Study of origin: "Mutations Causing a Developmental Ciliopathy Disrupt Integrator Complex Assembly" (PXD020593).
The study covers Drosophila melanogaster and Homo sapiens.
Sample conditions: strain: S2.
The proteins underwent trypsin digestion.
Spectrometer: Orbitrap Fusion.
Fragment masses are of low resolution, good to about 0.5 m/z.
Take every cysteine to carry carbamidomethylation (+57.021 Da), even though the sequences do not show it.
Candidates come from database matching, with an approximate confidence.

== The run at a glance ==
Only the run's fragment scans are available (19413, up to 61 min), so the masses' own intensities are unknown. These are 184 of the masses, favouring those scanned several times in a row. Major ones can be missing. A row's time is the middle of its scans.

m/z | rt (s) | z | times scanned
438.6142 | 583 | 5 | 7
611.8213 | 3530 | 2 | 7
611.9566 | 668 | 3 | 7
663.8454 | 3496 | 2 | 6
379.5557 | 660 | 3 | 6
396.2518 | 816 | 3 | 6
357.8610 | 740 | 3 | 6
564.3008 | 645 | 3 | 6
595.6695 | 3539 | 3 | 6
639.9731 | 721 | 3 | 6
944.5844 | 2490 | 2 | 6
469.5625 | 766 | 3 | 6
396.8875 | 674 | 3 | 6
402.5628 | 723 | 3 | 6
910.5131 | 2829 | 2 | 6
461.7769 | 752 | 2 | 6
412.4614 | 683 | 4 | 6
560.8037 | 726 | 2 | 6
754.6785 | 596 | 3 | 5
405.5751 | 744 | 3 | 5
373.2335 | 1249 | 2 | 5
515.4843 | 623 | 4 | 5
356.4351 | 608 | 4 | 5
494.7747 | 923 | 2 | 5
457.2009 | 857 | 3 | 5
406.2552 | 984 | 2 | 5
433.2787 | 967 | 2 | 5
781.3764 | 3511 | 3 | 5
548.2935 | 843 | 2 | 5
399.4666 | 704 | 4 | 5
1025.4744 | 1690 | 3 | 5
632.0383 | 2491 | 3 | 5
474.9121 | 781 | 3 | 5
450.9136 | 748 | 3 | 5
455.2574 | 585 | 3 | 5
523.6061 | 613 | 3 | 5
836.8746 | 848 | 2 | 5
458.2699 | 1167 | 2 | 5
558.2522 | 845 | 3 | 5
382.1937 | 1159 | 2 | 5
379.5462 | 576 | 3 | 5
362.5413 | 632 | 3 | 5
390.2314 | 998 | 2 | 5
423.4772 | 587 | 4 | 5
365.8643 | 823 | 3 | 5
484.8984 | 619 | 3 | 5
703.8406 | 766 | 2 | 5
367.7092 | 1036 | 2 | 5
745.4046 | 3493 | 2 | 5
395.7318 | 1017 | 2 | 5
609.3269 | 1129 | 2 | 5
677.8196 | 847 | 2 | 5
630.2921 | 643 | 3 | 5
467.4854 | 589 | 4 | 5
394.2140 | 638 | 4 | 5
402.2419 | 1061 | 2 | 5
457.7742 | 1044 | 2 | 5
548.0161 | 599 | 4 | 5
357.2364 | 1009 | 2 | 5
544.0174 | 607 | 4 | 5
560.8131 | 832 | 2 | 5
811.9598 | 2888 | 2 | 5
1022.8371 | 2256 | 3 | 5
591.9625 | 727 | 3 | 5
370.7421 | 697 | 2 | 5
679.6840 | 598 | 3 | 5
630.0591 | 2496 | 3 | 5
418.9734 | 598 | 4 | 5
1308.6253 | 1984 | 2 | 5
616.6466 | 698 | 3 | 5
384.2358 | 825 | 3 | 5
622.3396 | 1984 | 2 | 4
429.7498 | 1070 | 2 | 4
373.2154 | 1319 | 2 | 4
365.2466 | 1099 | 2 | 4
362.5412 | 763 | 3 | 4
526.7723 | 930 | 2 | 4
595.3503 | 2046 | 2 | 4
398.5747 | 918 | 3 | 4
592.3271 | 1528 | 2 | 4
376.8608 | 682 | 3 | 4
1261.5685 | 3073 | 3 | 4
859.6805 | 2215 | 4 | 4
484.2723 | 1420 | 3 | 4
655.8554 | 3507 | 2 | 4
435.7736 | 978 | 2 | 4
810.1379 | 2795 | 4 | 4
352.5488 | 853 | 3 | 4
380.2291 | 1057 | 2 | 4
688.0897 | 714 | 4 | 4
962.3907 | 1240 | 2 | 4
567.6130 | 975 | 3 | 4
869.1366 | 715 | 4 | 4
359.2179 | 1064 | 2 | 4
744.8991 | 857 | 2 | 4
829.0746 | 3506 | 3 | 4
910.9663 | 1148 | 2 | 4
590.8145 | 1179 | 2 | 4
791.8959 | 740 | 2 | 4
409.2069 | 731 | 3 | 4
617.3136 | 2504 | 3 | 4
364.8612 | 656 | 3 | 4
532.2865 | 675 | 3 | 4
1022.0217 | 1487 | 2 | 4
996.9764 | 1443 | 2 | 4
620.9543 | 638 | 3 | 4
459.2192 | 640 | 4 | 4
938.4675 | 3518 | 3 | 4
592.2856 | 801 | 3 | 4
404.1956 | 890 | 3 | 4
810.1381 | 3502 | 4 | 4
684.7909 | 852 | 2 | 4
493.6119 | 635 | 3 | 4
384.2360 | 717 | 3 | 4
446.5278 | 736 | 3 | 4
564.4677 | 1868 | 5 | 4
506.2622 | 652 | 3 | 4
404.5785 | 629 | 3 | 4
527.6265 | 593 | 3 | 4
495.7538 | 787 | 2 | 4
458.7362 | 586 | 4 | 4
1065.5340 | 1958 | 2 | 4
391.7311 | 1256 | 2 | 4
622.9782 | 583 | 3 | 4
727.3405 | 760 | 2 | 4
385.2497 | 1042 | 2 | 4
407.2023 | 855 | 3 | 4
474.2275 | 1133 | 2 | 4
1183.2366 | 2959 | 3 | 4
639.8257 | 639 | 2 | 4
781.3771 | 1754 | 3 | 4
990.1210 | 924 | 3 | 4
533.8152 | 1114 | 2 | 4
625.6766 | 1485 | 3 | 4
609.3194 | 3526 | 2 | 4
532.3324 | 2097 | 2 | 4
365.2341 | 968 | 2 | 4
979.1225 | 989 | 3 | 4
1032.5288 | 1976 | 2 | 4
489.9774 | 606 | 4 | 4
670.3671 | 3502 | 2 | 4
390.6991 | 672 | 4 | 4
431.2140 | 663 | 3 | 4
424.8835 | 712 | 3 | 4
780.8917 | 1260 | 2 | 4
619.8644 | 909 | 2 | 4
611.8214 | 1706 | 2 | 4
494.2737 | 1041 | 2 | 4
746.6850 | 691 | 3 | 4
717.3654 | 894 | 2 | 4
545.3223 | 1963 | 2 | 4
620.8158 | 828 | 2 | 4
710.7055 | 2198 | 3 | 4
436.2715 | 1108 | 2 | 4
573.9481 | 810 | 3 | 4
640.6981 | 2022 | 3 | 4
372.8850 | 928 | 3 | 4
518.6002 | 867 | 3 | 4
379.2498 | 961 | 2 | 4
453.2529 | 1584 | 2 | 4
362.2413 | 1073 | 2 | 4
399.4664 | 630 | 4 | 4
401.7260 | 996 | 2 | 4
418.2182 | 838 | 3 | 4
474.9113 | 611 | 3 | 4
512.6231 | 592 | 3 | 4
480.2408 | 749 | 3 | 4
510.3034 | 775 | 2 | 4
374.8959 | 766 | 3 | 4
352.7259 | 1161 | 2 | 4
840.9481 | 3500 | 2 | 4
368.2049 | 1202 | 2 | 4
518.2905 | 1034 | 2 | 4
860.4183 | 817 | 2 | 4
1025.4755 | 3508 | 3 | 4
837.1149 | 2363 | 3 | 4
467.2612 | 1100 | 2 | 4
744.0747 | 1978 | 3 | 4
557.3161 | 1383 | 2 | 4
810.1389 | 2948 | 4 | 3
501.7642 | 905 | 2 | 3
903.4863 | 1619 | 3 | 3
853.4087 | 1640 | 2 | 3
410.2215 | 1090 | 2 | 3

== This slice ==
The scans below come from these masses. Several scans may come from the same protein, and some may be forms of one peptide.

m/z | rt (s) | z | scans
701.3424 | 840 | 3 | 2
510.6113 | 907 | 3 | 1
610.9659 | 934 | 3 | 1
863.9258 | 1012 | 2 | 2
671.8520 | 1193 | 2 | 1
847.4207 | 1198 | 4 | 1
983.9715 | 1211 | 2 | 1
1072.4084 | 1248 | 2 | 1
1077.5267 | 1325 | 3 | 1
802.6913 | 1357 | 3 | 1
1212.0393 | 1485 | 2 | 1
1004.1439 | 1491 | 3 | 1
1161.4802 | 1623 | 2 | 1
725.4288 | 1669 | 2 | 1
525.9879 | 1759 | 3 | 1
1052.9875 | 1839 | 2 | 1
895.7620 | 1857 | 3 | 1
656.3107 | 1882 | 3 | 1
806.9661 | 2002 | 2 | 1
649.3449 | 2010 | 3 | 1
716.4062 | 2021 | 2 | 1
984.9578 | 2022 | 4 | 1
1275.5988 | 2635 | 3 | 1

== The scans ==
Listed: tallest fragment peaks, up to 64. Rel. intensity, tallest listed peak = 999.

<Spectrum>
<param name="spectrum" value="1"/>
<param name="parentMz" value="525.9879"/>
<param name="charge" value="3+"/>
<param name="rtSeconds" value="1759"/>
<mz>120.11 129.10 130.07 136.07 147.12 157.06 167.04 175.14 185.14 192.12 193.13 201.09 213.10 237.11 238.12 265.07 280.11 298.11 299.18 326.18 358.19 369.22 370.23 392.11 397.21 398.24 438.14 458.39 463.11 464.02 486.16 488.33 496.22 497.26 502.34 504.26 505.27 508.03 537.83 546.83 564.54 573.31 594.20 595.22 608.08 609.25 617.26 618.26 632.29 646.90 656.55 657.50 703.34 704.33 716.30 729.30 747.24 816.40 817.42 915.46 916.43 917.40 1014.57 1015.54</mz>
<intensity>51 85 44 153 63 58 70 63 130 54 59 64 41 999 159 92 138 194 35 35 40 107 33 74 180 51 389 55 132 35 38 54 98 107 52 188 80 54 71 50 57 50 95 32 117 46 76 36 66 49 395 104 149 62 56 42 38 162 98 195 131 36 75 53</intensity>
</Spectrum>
Peak identities: 147.12: y1, 504.26: y4, 632.29: y5, 703.34: y6, 816.40: y7, 915.46: y8, 458.39: y8(2+), 1014.57: y9, 564.54: y10(2+), 608.08: y11(2+), 656.55: y12(2+), 438.14: y12(3+), 265.07: b2, 129.10: y1-H2O, 237.11: a2, 120.11: immonium F, 136.07: immonium Y, 505.27: y4 M+1, 704.33: y6 M+1, 817.42: y7 M+1, 916.43: y8 M+1, 1015.54: y9 M+1
Shortlist:
1. TYPSLVVLAKPFLK, probability 0.99

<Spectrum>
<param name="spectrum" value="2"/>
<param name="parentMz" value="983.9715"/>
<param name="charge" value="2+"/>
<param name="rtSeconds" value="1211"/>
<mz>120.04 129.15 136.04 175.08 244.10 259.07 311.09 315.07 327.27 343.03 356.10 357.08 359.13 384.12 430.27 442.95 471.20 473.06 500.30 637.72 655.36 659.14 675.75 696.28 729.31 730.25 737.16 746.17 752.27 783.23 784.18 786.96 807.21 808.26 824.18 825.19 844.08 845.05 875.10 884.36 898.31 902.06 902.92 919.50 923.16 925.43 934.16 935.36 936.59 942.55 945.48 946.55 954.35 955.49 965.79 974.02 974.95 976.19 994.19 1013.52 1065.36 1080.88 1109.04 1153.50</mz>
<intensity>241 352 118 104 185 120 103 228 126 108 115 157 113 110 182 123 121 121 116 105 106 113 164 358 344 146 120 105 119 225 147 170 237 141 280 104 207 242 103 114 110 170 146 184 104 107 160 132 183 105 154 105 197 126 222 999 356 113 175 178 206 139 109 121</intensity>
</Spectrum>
Peak identities: 696.28: y6, 824.18: y8, 994.19: y10, 1065.36: y11, 129.15: b2, 807.21: y8-NH3, 884.36: b11-H2O or y19(2+), 120.04: immonium F, 808.26: y8-NH3 M+1, 825.19: y8 M+1
Shortlist:
1. GAAPASSSSVSAGLGAGETDFK, probability 0.90

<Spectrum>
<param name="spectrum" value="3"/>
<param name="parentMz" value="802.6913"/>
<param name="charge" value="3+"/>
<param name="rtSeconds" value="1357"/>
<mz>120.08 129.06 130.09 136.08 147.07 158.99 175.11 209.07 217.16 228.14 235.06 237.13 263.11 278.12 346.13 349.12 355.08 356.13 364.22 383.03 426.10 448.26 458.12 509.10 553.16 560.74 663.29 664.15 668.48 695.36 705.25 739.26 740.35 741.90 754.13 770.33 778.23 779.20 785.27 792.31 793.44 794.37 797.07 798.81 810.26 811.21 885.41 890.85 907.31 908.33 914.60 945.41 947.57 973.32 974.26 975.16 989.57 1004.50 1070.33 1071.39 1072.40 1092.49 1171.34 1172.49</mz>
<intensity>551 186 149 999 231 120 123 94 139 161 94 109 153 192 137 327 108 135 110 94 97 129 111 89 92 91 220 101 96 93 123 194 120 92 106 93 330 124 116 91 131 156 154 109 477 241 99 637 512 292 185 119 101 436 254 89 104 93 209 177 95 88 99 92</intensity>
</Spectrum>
Peak identities: 147.07: y1, 278.12: y2, 349.12: y3, 175.11: y3(2+), 448.26: y4, 663.29: y6, 778.23: y7, 907.31: y8, 1070.33: y9, 1171.34: y10, 798.81: y13(2+), 553.16: b6, 739.26: b8, 810.26: b9, 973.32: b10, 560.74: b11(2+), 129.06: y1-H2O, 792.31: b9-H2O, 120.08: immonium F, 136.08: immonium Y, 664.15: y6 M+1, 740.35: b8 M+1, 779.20: y7 M+1, 811.21: b9 M+1, 908.33: y8 M+1, 974.26: b10 M+1, 1071.39: y9 M+1, 1172.49: y10 M+1
Shortlist:
1. GLHSGTADAYFDTYEDSQVAMK, probability 0.99

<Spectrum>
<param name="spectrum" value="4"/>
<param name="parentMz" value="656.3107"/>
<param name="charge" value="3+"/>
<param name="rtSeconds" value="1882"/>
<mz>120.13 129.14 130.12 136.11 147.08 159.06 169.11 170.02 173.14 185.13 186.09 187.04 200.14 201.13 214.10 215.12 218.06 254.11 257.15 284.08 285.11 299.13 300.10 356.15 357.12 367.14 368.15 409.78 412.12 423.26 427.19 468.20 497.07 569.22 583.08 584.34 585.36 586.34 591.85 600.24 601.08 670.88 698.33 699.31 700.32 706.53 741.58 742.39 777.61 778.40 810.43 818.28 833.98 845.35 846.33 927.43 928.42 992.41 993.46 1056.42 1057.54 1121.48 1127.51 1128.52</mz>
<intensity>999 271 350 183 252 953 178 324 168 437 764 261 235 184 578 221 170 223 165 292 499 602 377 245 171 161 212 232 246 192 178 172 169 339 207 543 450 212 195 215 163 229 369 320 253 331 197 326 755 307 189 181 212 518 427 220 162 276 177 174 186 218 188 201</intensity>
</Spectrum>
Peak identities: 147.08: y1, 218.06: y2, 468.20: y4, 569.22: y5, 285.11: y5(2+), 698.33: y6, 845.35: y7, 423.26: y7(2+), 992.41: y8, 497.07: y8(2+), 1121.48: y9, 833.98: y14(2+), 200.14: y2-H2O, 284.08: b2-NH3, 600.24: b5-H2O, 818.28: a7, 120.13: immonium F, 159.06: immonium W, 993.46: y8 M+1
Shortlist:
1. WNTDTVEEFFETHLAK, probability 0.99

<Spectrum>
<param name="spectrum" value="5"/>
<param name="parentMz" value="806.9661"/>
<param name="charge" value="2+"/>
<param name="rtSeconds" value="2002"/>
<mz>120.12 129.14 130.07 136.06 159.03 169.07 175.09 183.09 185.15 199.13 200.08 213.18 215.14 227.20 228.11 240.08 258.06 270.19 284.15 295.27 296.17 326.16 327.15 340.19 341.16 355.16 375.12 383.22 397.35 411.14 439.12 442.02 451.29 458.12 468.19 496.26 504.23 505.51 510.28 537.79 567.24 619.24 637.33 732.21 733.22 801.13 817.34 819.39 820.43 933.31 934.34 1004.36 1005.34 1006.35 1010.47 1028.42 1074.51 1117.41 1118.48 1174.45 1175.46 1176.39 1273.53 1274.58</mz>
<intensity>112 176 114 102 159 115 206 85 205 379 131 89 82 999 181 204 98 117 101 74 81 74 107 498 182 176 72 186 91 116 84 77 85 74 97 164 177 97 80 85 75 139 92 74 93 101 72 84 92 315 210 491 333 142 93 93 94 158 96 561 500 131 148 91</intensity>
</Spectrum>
Peak identities: 175.09: y1, 504.23: y4, 619.24: y5, 732.21: y6, 819.39: y7, 933.31: y8, 1004.36: y9, 1117.41: y10, 1174.45: y11, 1273.53: y12, 637.33: y12(2+), 227.20: b2, 340.19: b3, 439.12: b4, 496.26: b5, 458.12: y8-H2O(2+), 199.13: a2, 411.14: a4, 468.19: a5, 934.34: y8 M+1, 1005.34: y9 M+1, 1118.48: y10 M+1, 1175.46: y11 M+1, 1274.58: y12 M+1
Shortlist:
1. ILLVGIANSLDLTDR, probability 0.99

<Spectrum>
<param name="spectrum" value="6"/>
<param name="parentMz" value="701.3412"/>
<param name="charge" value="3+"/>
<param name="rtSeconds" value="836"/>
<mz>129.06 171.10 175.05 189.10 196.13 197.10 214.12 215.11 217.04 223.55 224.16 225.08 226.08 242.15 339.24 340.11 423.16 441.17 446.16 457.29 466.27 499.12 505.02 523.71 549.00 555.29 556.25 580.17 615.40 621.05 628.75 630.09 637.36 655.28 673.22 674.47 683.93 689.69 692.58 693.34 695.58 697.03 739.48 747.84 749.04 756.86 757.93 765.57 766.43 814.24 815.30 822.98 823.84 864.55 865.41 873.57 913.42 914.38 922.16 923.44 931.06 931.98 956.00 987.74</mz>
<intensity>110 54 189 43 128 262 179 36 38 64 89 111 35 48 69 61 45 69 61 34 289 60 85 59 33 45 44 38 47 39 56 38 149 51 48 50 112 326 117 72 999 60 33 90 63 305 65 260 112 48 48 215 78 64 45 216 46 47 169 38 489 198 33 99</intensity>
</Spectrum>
Peak identities: 175.05: y1, 446.16: y3, 466.27: y7(2+), 523.71: y8(2+), 580.17: y9(2+), 637.36: y10(2+), 765.57: y12(2+), 822.98: y13(2+), 873.57: y14(2+), 931.06: y15(2+), 987.74: y16(2+), 242.15: b2, 913.42: y7-H2O, 914.38: y7-NH3, 692.58: y11-H2O(2+), 922.16: y15-H2O(2+), 225.08: b2-NH3, 441.17: b4-NH3, 555.29: b5-H2O, 214.12: a2, 756.86: y12-NH3(2+) or y12-H2O(2+), 695.58: precursor-H2O(3+)
Shortlist:
1. QLDTDQQNLDLKEDRDR, probability 0.99

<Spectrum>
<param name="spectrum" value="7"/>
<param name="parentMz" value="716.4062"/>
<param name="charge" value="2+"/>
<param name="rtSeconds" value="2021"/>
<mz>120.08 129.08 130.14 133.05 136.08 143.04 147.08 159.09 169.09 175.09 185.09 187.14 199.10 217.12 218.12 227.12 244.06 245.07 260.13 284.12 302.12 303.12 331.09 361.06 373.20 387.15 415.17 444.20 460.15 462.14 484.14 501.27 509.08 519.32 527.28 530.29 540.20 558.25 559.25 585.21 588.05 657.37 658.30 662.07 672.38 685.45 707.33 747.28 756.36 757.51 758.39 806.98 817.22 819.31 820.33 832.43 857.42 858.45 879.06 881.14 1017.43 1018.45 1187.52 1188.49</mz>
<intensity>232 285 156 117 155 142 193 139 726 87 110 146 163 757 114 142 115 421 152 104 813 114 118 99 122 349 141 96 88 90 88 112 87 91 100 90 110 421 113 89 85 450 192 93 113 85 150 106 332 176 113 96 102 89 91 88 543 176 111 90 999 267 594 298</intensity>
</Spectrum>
Peak identities: 147.08: y1, 260.13: y2, 373.20: y3, 501.27: y4, 558.25: y5, 657.37: y6, 756.36: y7, 857.42: y8, 1017.43: y9, 1187.52: y11, 245.07: b2, 302.12: b3, 415.17: b4, 129.08: y1-H2O, 540.20: y5-H2O, 227.12: b2-H2O, 284.12: b3-H2O, 217.12: a2, 387.15: a4, 747.28: a7, 707.33: precursor-H2O(2+), 559.25: y5 M+1, 658.30: y6 M+1, 757.51: y7 M+1, 858.45: y8 M+1, 1018.45: y9 M+1, 1188.49: y11 M+1
Shortlist:
1. LMGLCTVVGQLLK, probability 0.99

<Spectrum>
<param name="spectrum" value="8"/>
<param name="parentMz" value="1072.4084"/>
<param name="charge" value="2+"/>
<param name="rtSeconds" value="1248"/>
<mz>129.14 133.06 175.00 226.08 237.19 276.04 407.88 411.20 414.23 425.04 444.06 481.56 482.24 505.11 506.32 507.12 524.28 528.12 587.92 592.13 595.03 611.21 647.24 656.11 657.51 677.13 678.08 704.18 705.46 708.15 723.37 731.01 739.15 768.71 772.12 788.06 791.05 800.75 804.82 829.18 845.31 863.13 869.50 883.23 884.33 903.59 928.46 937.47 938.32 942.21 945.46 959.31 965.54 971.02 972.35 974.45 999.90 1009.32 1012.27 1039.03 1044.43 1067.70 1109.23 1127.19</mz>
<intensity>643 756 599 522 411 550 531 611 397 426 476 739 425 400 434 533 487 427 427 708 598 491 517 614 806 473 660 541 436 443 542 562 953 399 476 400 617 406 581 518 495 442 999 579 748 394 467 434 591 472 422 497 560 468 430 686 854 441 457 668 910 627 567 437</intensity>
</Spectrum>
Peak identities: 592.13: y5, 723.37: y6, 883.23: y7, 1012.27: y8, 425.04: b3, 129.14: y1-H2O, 237.19: a2
Shortlist:
1. TYCDYESVNECMEGVCK, probability 0.90

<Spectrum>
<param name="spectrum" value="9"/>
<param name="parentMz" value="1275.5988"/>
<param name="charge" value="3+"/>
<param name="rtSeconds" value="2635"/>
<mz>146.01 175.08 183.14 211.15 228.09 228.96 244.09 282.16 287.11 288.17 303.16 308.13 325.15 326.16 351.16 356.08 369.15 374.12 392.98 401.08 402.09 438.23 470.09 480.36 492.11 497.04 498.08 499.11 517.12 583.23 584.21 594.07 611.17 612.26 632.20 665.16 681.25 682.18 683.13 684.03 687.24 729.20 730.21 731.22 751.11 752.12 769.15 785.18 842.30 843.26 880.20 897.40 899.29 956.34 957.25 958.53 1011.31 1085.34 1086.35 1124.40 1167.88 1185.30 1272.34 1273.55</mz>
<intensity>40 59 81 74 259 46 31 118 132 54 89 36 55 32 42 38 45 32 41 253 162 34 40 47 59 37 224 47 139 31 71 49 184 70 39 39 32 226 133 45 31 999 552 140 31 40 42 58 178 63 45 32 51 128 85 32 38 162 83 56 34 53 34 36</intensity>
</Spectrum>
Peak identities: 175.08: y1, 303.16: y2, 402.09: y3, 517.12: y4, 632.20: y5, 729.20: y6, 842.30: y7, 956.34: y8, 1085.34: y9, 287.11: b2, 401.08: b3, 498.08: b4, 611.17: b5, 682.18: b6, 769.15: b7, 1185.30: b11, 665.16: b6-NH3, 146.01: a1, 583.23: a5, 612.26: b5 M+1, 730.21: y6 M+1, 843.26: y7 M+1, 957.25: y8 M+1, 1086.35: y9 M+1
Shortlist:
1. [Acetyl]-MINPIASESEAINSATYVDNYIDSVENLPDDVQR, probability 0.90

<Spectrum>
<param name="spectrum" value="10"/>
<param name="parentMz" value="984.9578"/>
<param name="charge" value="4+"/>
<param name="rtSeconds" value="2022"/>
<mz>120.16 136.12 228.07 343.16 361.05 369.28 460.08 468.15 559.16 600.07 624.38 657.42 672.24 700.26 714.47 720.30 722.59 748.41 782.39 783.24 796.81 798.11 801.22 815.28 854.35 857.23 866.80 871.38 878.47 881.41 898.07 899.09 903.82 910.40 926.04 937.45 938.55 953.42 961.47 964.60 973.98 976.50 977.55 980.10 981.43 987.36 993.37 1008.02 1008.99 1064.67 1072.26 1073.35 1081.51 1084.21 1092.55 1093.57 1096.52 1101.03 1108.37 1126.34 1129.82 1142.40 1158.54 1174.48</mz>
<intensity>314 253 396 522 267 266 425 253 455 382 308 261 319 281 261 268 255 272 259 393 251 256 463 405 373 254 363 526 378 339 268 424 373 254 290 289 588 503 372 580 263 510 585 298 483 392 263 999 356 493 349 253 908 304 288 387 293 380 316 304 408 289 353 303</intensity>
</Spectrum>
Peak identities: 460.08: y4, 720.30: y6, 361.05: y6(2+), 672.24: y17(3+), 1174.48: y20(2+), 783.24: y20(3+), 961.47: y24(3+), 714.47: b12(2+), 1142.40: b20(2+), 898.07: b23(3+), 369.28: b3-H2O, 120.16: immonium F, 136.12: immonium Y
Shortlist:
1. KEEDDLRGLEELYYGISDGTDEYHEIFPYSTPR, probability 0.90

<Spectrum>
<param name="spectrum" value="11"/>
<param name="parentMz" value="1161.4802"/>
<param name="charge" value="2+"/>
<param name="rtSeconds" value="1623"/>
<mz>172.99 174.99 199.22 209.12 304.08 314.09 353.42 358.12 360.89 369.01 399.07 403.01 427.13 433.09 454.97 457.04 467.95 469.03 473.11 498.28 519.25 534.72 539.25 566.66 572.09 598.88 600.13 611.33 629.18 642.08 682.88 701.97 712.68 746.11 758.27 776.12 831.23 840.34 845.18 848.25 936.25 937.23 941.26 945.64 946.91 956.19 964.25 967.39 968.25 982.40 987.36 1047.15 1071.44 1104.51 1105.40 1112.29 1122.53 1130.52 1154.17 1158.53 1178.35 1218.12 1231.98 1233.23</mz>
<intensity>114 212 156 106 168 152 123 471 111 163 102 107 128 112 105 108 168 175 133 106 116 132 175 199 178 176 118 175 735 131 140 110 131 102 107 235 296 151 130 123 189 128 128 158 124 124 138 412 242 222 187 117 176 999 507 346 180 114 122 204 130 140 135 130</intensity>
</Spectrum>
Peak identities: 174.99: y1, 304.08: y2, 433.09: y3, 629.18: y5, 936.25: y7, 1104.51: y9, 967.39: y16(2+), 172.99: b2, 746.11: b7, 845.18: b8, 758.27: y6-H2O, 937.23: y7 M+1, 1105.40: y9 M+1
Shortlist:
1. DGDTPMEVDEEPACFPVEER, probability 0.99

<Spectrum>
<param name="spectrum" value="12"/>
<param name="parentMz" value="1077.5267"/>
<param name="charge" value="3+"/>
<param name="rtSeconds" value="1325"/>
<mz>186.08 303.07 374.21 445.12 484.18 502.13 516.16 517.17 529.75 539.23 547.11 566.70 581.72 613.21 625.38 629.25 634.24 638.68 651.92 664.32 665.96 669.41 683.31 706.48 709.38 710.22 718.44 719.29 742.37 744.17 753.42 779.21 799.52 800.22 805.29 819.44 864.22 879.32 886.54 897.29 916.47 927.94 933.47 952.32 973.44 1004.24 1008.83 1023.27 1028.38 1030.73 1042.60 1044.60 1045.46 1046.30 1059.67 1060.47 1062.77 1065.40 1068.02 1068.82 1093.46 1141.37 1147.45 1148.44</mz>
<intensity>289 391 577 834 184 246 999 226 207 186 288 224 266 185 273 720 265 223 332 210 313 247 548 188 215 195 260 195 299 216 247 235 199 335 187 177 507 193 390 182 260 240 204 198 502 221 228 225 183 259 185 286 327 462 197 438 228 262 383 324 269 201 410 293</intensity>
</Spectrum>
Peak identities: 303.07: y2, 374.21: y3, 445.12: y4, 516.16: y5, 629.25: y6, 742.37: y7, 886.54: y9, 973.44: y10, 1060.47: y11, 1147.45: y12, 718.44: y15(2+), 864.22: b9, 1093.46: b12, 547.11: b12(2+), 683.31: b15(2+), 1042.60: b23(2+), 634.24: b7-H2O, 753.42: b17-H2O(2+), 517.17: y5 M+1, 1148.44: y12 M+1
Shortlist:
1. GSSPHSVVLSAASNAASASNSNSSSSGSLLAAAQR, probability 0.90

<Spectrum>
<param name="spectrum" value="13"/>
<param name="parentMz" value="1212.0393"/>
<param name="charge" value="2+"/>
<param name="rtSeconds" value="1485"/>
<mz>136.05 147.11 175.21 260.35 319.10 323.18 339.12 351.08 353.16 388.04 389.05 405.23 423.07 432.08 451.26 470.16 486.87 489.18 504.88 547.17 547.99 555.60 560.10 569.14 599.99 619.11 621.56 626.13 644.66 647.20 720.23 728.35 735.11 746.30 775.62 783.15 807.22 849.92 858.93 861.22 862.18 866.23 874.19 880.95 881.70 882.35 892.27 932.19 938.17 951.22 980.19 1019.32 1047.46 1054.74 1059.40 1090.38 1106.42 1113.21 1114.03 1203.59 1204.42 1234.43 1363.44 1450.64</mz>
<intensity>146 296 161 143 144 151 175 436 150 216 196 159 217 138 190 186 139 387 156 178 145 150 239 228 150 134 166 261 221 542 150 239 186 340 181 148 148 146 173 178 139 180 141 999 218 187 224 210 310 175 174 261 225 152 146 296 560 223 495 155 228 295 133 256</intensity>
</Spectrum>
Peak identities: 489.18: y4, 560.10: y5, 647.20: y6, 746.30: y7, 861.22: y8, 1019.32: y10, 1106.42: y11, 1234.43: y12, 1363.44: y13, 1450.64: y14, 874.19: a8, 136.05: immonium Y
Shortlist:
1. GFGSDQYFASEQSSADVSASLNR, probability 0.99

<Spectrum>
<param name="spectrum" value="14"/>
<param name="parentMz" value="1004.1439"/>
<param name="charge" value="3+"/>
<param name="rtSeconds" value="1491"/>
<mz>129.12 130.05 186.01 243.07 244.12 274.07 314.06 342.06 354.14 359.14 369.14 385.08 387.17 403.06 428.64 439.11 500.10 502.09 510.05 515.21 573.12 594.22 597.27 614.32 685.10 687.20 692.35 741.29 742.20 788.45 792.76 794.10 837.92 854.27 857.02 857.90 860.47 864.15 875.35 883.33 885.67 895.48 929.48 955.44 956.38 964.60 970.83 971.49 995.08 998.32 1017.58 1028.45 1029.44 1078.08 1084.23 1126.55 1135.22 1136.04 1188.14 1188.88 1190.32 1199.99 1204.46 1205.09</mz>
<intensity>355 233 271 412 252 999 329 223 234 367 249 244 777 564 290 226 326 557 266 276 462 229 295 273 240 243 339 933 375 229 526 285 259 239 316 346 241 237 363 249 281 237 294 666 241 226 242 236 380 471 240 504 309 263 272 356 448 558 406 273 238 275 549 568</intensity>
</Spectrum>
Peak identities: 515.21: y4, 1084.23: y8, 792.76: y13(2+), 857.02: y14(2+), 970.83: y16(2+), 1028.45: y17(2+), 1078.08: y18(2+), 1135.22: y19(2+), 837.92: y21(3+), 274.07: b3, 387.17: b4, 500.10: b5, 955.44: b9, 129.12: y1-H2O, 369.14: b4-H2O, 597.27: b6-NH3 or y5-NH3, 614.32: y5 or b6, 998.32: precursor-H2O(3+), 956.38: b9 M+1
Shortlist:
1. SGELINQNVDLDKPGFAQFYCVHCAK, probability 0.99

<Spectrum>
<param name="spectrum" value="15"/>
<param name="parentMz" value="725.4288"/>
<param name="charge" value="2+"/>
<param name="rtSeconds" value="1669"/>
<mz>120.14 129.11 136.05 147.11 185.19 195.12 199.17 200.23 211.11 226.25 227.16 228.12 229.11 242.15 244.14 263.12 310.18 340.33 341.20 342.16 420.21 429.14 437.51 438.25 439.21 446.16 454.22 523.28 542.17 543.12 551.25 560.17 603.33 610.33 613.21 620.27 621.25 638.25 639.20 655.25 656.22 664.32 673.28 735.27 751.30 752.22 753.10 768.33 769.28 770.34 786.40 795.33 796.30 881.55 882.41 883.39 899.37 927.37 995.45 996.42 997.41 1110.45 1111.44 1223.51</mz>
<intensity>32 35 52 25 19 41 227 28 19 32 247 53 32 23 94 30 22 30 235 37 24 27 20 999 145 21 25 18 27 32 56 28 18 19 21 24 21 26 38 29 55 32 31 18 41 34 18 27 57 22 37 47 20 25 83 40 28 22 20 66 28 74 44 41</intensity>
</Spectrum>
Peak identities: 147.11: y1, 244.14: y2, 341.20: y3, 438.25: y4, 664.32: y6, 795.33: y7, 882.41: y8, 996.42: y9, 1110.45: y10, 1223.51: y11, 227.16: b2, 340.33: b3, 454.22: b4, 655.25: b6, 786.40: b7, 899.37: b8, 420.21: y4-H2O, 638.25: b6-NH3, 768.33: b7-H2O, 769.28: b7-NH3, 995.45: b9-NH3, 199.17: a2, 439.21: y4 M+1, 770.34: b7-NH3 M+1, 796.30: y7 M+1, 883.39: y8 M+1, 997.41: y9 M+1, 1111.44: y10 M+1
Shortlist:
1. LLLNNSMLIPPPK, probability 0.99

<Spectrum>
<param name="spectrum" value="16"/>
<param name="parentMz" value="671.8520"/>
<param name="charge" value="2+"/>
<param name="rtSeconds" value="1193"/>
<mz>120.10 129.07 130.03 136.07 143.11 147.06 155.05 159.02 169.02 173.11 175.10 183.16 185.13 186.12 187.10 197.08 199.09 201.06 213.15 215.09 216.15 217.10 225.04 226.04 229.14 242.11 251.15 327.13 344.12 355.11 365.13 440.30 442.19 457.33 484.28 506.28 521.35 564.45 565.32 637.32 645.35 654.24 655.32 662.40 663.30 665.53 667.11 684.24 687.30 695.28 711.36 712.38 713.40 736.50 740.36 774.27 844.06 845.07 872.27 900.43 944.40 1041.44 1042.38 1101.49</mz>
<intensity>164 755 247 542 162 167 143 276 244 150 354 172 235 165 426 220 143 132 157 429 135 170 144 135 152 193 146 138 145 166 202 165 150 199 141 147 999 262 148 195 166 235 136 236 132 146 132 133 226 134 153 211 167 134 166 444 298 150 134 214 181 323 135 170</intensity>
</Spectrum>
Peak identities: 175.10: y1, 687.30: y6, 344.12: y6(2+), 774.27: y7, 944.40: y9, 1041.44: y10, 521.35: y10(2+), 215.09: b2, 197.08: b2-H2O, 187.10: a2, 1042.38: y10 M+1
Shortlist:
1. DVSPGISQAEIAR, probability 0.50
2. DVSPGLSQAEIAR, probability 0.50
The sequence fits with Ile and with Leu.

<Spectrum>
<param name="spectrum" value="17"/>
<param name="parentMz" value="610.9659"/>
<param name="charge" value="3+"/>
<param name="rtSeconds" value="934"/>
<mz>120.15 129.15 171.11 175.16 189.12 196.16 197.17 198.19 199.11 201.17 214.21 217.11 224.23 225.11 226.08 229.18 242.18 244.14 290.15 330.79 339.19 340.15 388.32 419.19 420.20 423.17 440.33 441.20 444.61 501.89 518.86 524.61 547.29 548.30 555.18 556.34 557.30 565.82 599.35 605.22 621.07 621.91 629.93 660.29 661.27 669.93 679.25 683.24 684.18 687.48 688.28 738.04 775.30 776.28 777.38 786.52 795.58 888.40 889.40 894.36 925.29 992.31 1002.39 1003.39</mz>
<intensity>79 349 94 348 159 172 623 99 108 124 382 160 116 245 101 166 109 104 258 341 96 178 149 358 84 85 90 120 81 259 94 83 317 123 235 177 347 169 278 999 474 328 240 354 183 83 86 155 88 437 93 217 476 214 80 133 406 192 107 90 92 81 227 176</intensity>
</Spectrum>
Against scan 6, this peptide measures about 271.13 Da lighter. Recurring here: that scan's b2 and y1. Shifted by that mass, divided by the ion's charge: that scan's y7(2+) to 330.79 (y5(2+) here), y8(2+) to 388.32 (y6(2+) here), y9(2+) to 444.61 (y7(2+) here), y10(2+) to 501.89 (y8(2+) here), y12(2+) to 629.93 (y10(2+) here).
Peak identities: 175.16: y1, 290.15: y2, 419.19: y3, 547.29: y4, 660.29: y5, 330.79: y5(2+), 775.30: y6, 388.32: y6(2+), 888.40: y7, 444.61: y7(2+), 1002.39: y8, 501.89: y8(2+), 565.82: y9(2+), 629.93: y10(2+), 687.48: y11(2+), 738.04: y12(2+), 795.58: y13(2+), 242.18: b2, 225.11: b2-NH3, 340.15: b3-NH3, 441.20: b4-NH3, 555.18: b5-H2O, 683.24: b6-H2O, 214.21: a2, 605.22: precursor-H2O(3+), 420.20: y3 M+1, 548.30: y4 M+1, 661.27: y5 M+1, 684.18: b6-H2O M+1, 776.28: y6 M+1, 889.40: y7 M+1, 1003.39: y8 M+1
Shortlist:
1. QLDTDQQNLDLKEDR, probability 0.99

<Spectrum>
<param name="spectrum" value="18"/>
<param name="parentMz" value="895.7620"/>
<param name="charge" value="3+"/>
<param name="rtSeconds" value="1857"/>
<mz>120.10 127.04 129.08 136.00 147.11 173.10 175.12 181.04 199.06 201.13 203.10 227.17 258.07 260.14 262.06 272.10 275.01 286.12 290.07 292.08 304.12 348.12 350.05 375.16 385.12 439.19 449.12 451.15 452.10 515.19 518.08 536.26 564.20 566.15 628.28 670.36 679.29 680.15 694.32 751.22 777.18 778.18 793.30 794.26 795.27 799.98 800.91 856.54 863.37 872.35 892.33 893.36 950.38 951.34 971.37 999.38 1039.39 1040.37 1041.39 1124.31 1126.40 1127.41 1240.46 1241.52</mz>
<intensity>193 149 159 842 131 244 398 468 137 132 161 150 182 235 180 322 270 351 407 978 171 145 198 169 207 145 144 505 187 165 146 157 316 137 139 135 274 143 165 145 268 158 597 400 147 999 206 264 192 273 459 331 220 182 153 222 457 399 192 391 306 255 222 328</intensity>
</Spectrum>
Peak identities: 147.11: y1, 260.14: y2, 375.16: y3, 872.35: y7, 971.37: y8, 751.22: y12(2+), 799.98: y13(2+), 856.54: y14(2+), 999.38: y17(2+), 1124.31: y19(2+), 292.08: b2, 439.19: b3, 129.08: y1-H2O, 275.01: b2-NH3, 120.10: immonium F, 136.00: immonium Y
Shortlist:
1. YQFSYGEVIPCEQLVSHLCDIK, probability 0.99

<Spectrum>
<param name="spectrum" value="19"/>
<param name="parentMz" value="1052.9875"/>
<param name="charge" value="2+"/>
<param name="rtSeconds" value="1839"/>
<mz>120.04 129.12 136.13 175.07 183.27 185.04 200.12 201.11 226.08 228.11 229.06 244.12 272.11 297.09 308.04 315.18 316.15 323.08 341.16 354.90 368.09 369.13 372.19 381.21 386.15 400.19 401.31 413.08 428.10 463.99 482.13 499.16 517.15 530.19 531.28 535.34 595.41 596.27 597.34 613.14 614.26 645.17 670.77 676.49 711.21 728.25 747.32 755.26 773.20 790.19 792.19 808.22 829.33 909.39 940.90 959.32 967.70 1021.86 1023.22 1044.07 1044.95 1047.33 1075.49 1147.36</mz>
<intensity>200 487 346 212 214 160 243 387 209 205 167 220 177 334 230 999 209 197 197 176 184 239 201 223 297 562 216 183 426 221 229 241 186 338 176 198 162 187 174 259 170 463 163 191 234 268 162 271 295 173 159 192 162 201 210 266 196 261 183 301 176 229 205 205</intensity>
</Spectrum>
Peak identities: 530.19: y4, 645.17: y5, 773.20: y6, 959.32: y7, 1147.36: y9, 201.11: b2, 315.18: b3, 428.10: b4, 499.16: b5, 613.14: b6, 728.25: b7, 755.26: y6-H2O, 297.09: b3-H2O, 482.13: b5-NH3, 596.27: b6-NH3, 711.21: b7-NH3, 400.19: a4, 1044.07: precursor-H2O(2+), 136.13: immonium Y
Shortlist:
1. LSNLANDVMTSWQDKYGY, probability 0.99

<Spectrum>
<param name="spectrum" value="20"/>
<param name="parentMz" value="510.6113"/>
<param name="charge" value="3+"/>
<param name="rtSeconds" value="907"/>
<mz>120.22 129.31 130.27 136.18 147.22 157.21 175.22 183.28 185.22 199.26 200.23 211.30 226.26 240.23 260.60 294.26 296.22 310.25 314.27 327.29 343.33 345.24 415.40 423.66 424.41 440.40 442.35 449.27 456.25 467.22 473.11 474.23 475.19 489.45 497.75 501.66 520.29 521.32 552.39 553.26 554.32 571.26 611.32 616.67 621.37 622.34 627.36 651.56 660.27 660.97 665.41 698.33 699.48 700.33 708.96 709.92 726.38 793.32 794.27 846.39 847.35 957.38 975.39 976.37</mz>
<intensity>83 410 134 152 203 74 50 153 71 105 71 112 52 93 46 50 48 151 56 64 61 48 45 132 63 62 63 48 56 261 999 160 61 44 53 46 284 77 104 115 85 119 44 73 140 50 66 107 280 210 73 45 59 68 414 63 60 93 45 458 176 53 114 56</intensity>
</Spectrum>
Peak identities: 147.22: y1, 310.25: y2, 520.29: y4, 621.37: y5, 846.39: y7, 423.66: y7(2+), 975.39: y8, 552.39: y9(2+), 660.27: y11(2+), 708.96: y12(2+), 473.11: y12(3+), 211.30: b2, 129.31: y1-H2O, 651.56: y11-H2O(2+), 183.28: a2, 136.18: immonium Y, 521.32: y4 M+1, 622.34: y5 M+1, 847.35: y7 M+1, 976.37: y8 M+1
Shortlist:
1. LPSEKEPQTPLYK, probability 0.99

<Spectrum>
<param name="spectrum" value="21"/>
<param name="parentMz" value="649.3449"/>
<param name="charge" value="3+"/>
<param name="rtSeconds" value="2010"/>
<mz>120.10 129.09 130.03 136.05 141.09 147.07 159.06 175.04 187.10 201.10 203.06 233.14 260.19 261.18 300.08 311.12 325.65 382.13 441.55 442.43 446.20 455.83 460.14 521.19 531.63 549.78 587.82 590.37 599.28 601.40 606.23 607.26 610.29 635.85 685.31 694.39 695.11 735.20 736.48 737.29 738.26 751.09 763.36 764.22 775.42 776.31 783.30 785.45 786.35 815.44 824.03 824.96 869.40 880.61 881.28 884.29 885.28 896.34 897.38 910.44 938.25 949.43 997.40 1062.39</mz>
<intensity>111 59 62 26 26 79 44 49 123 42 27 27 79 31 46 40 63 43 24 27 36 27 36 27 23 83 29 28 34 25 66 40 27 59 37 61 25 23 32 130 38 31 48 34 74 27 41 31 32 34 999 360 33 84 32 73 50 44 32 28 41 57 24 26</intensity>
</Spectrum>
Peak identities: 147.07: y1, 260.19: y2, 446.20: y4, 606.23: y5, 737.29: y6, 884.29: y7, 997.40: y8, 775.42: y13(2+), 824.03: y14(2+), 549.78: y14(3+), 880.61: y15(2+), 187.10: b2, 300.08: b3, 610.29: b6, 949.43: b9, 130.03: y1-NH3, 159.06: a2, 120.10: immonium F, 738.26: y6 M+1, 885.28: y7 M+1
Shortlist:
1. ADLPGRPLELFMCSVLK, probability 0.99

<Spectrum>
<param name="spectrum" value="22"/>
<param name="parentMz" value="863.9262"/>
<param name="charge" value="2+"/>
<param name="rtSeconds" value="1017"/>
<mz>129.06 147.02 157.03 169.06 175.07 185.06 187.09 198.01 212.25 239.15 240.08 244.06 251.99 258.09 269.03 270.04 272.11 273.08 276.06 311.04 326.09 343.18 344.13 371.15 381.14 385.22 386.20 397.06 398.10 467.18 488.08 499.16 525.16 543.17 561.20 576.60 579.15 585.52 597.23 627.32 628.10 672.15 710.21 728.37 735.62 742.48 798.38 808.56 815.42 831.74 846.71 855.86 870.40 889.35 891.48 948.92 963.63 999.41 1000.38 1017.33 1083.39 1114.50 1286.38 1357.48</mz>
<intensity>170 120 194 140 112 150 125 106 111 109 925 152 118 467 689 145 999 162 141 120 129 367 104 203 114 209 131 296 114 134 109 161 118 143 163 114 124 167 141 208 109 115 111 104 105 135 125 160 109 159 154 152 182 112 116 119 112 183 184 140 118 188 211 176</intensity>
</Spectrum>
Peak identities: 147.02: y1, 276.06: y2, 561.20: y5, 889.35: y8, 1017.33: y9, 798.38: y14(2+), 269.03: b2, 397.06: b3, 597.23: b5, 710.21: b6, 129.06: y1-H2O, 258.09: y2-H2O, 543.17: y5-H2O, 999.41: y9-H2O, 1000.38: y9-NH3, 467.18: b4-NH3, 579.15: b5-H2O, 891.48: b8-H2O
Shortlist:
1. MHQSLIQAQELGDEK, probability 0.99

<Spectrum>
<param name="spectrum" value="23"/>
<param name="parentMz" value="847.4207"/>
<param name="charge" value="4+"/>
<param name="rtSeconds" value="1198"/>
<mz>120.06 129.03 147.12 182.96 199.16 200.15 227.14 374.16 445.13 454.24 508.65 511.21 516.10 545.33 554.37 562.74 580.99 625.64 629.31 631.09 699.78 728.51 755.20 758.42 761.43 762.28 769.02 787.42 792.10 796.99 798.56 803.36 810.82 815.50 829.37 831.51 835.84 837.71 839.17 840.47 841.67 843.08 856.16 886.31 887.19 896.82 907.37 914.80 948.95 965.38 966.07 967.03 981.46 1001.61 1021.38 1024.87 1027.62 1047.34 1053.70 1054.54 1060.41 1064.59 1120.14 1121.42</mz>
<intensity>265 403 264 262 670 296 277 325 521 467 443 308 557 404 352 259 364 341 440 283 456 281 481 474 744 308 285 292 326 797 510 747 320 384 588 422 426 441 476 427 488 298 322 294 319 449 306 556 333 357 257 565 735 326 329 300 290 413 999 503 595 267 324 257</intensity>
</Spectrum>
Against scan 12, this peptide measures about 156.10 Da heavier. The peaks in common include that scan's y3, y4, y5, y6, y9 and y11. Shifted by that mass, divided by the ion's charge: scan 12's b15(2+) to 761.43 (b16(2+) here).
Peak identities: 374.16: y3, 445.13: y4, 516.10: y5, 629.31: y6, 829.37: y8, 886.31: y9, 1060.41: y11, 907.37: b9, 454.24: b9(2+), 554.37: b11(2+), 761.43: b16(2+), 796.99: b17(2+), 840.47: b18(2+), 129.03: a1, 843.08: precursor-H2O(4+)
Shortlist:
1. RGSSPHSVVLSAASNAASASNSNSSSSGSLLAAAQR, probability 0.90

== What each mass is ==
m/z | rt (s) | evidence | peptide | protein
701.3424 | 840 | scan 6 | QLDTDQQNLDLKEDRDR | Inhibitor of growth protein (Q9VEF5)
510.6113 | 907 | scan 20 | LPSEKEPQTPLYK | RpL18A
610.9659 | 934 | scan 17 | QLDTDQQNLDLKEDR | Inhibitor of growth protein (Q9VEF5)
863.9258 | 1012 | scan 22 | MHQSLIQAQELGDEK | Inhibitor of growth protein (Q9VEF5)
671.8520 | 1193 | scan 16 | DVSPGISQAEIAR (I or L uncertain) | RE49814p (C6SV52)
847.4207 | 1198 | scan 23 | RGSSPHSVVLSAASNAASASNSNSSSSGSLLAAAQR | Taf6
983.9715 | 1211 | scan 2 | GAAPASSSSVSAGLGAGETDFK | RE49814p (C6SV52)
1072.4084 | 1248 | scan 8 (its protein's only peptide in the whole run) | TYCDYESVNECMEGVCK | e(r) (rests on one peptide)
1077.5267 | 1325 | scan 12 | GSSPHSVVLSAASNAASASNSNSSSSGSLLAAAQR | Taf6
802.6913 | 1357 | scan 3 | GLHSGTADAYFDTYEDSQVAMK | glo
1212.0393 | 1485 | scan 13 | GFGSDQYFASEQSSADVSASLNR | ArfGAP3
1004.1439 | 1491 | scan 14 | SGELINQNVDLDKPGFAQFYCVHCAK | CG3224
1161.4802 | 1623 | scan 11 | DGDTPMEVDEEPACFPVEER | LP07727p (Q7K0K1)
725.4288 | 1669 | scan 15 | LLLNNSMLIPPPK | row
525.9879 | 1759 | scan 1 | TYPSLVVLAKPFLK | row
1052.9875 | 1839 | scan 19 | LSNLANDVMTSWQDKYGY | ArfGAP3
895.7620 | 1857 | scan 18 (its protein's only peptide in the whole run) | YQFSYGEVIPCEQLVSHLCDIK | Prosalpha3 (rests on one peptide)
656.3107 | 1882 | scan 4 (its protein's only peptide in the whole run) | WNTDTVEEFFETHLAK | Selenoprotein F (C0MK69) (rests on one peptide)
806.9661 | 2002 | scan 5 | ILLVGIANSLDLTDR | cdc6
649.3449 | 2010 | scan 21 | ADLPGRPLELFMCSVLK | Sar1
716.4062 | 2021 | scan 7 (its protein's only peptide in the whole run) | LMGLCTVVGQLLK | LD24910p (Q9VWJ4) (rests on one peptide)
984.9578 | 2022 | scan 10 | KEEDDLRGLEELYYGISDGTDEYHEIFPYSTPR | row
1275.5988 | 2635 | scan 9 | [Acetyl]-MINPIASESEAINSATYVDNYIDSVENLPDDVQR | Inhibitor of growth protein (Q9VEF5)

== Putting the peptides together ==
- Scans 1, 10 and 15: 3 peptides of Relative of woc, isoform C (row, A0A0B4KER0). These scans cover residues 229-242, 699-731 and 944-956 of its 1301 residues.
- Scans 2 and 16: 2 peptides of RE49814p (CG18004-RA, C6SV52). These scans cover residues 42-63 and 219-231 of its 297 residues.
- Scans 6, 9, 17 and 22: 4 peptides of Inhibitor of growth protein (Dmel\CG7379, Q9VEF5). These scans cover residues 1-34, 79-93 and 110-126 of its 433 residues.
- Scans 12 and 23: 2 peptides of Transcription initiation factor TFIID subunit 6 (Taf6, P49847). These scans cover residues 544-579 of its 606 residues.
- Scans 13 and 19: 2 peptides of ADP-ribosylation factor GTPase activating protein 3, isoform H (ArfGAP3, A8JNX0). These scans cover residues 458-480 and 536-553 of its 553 residues.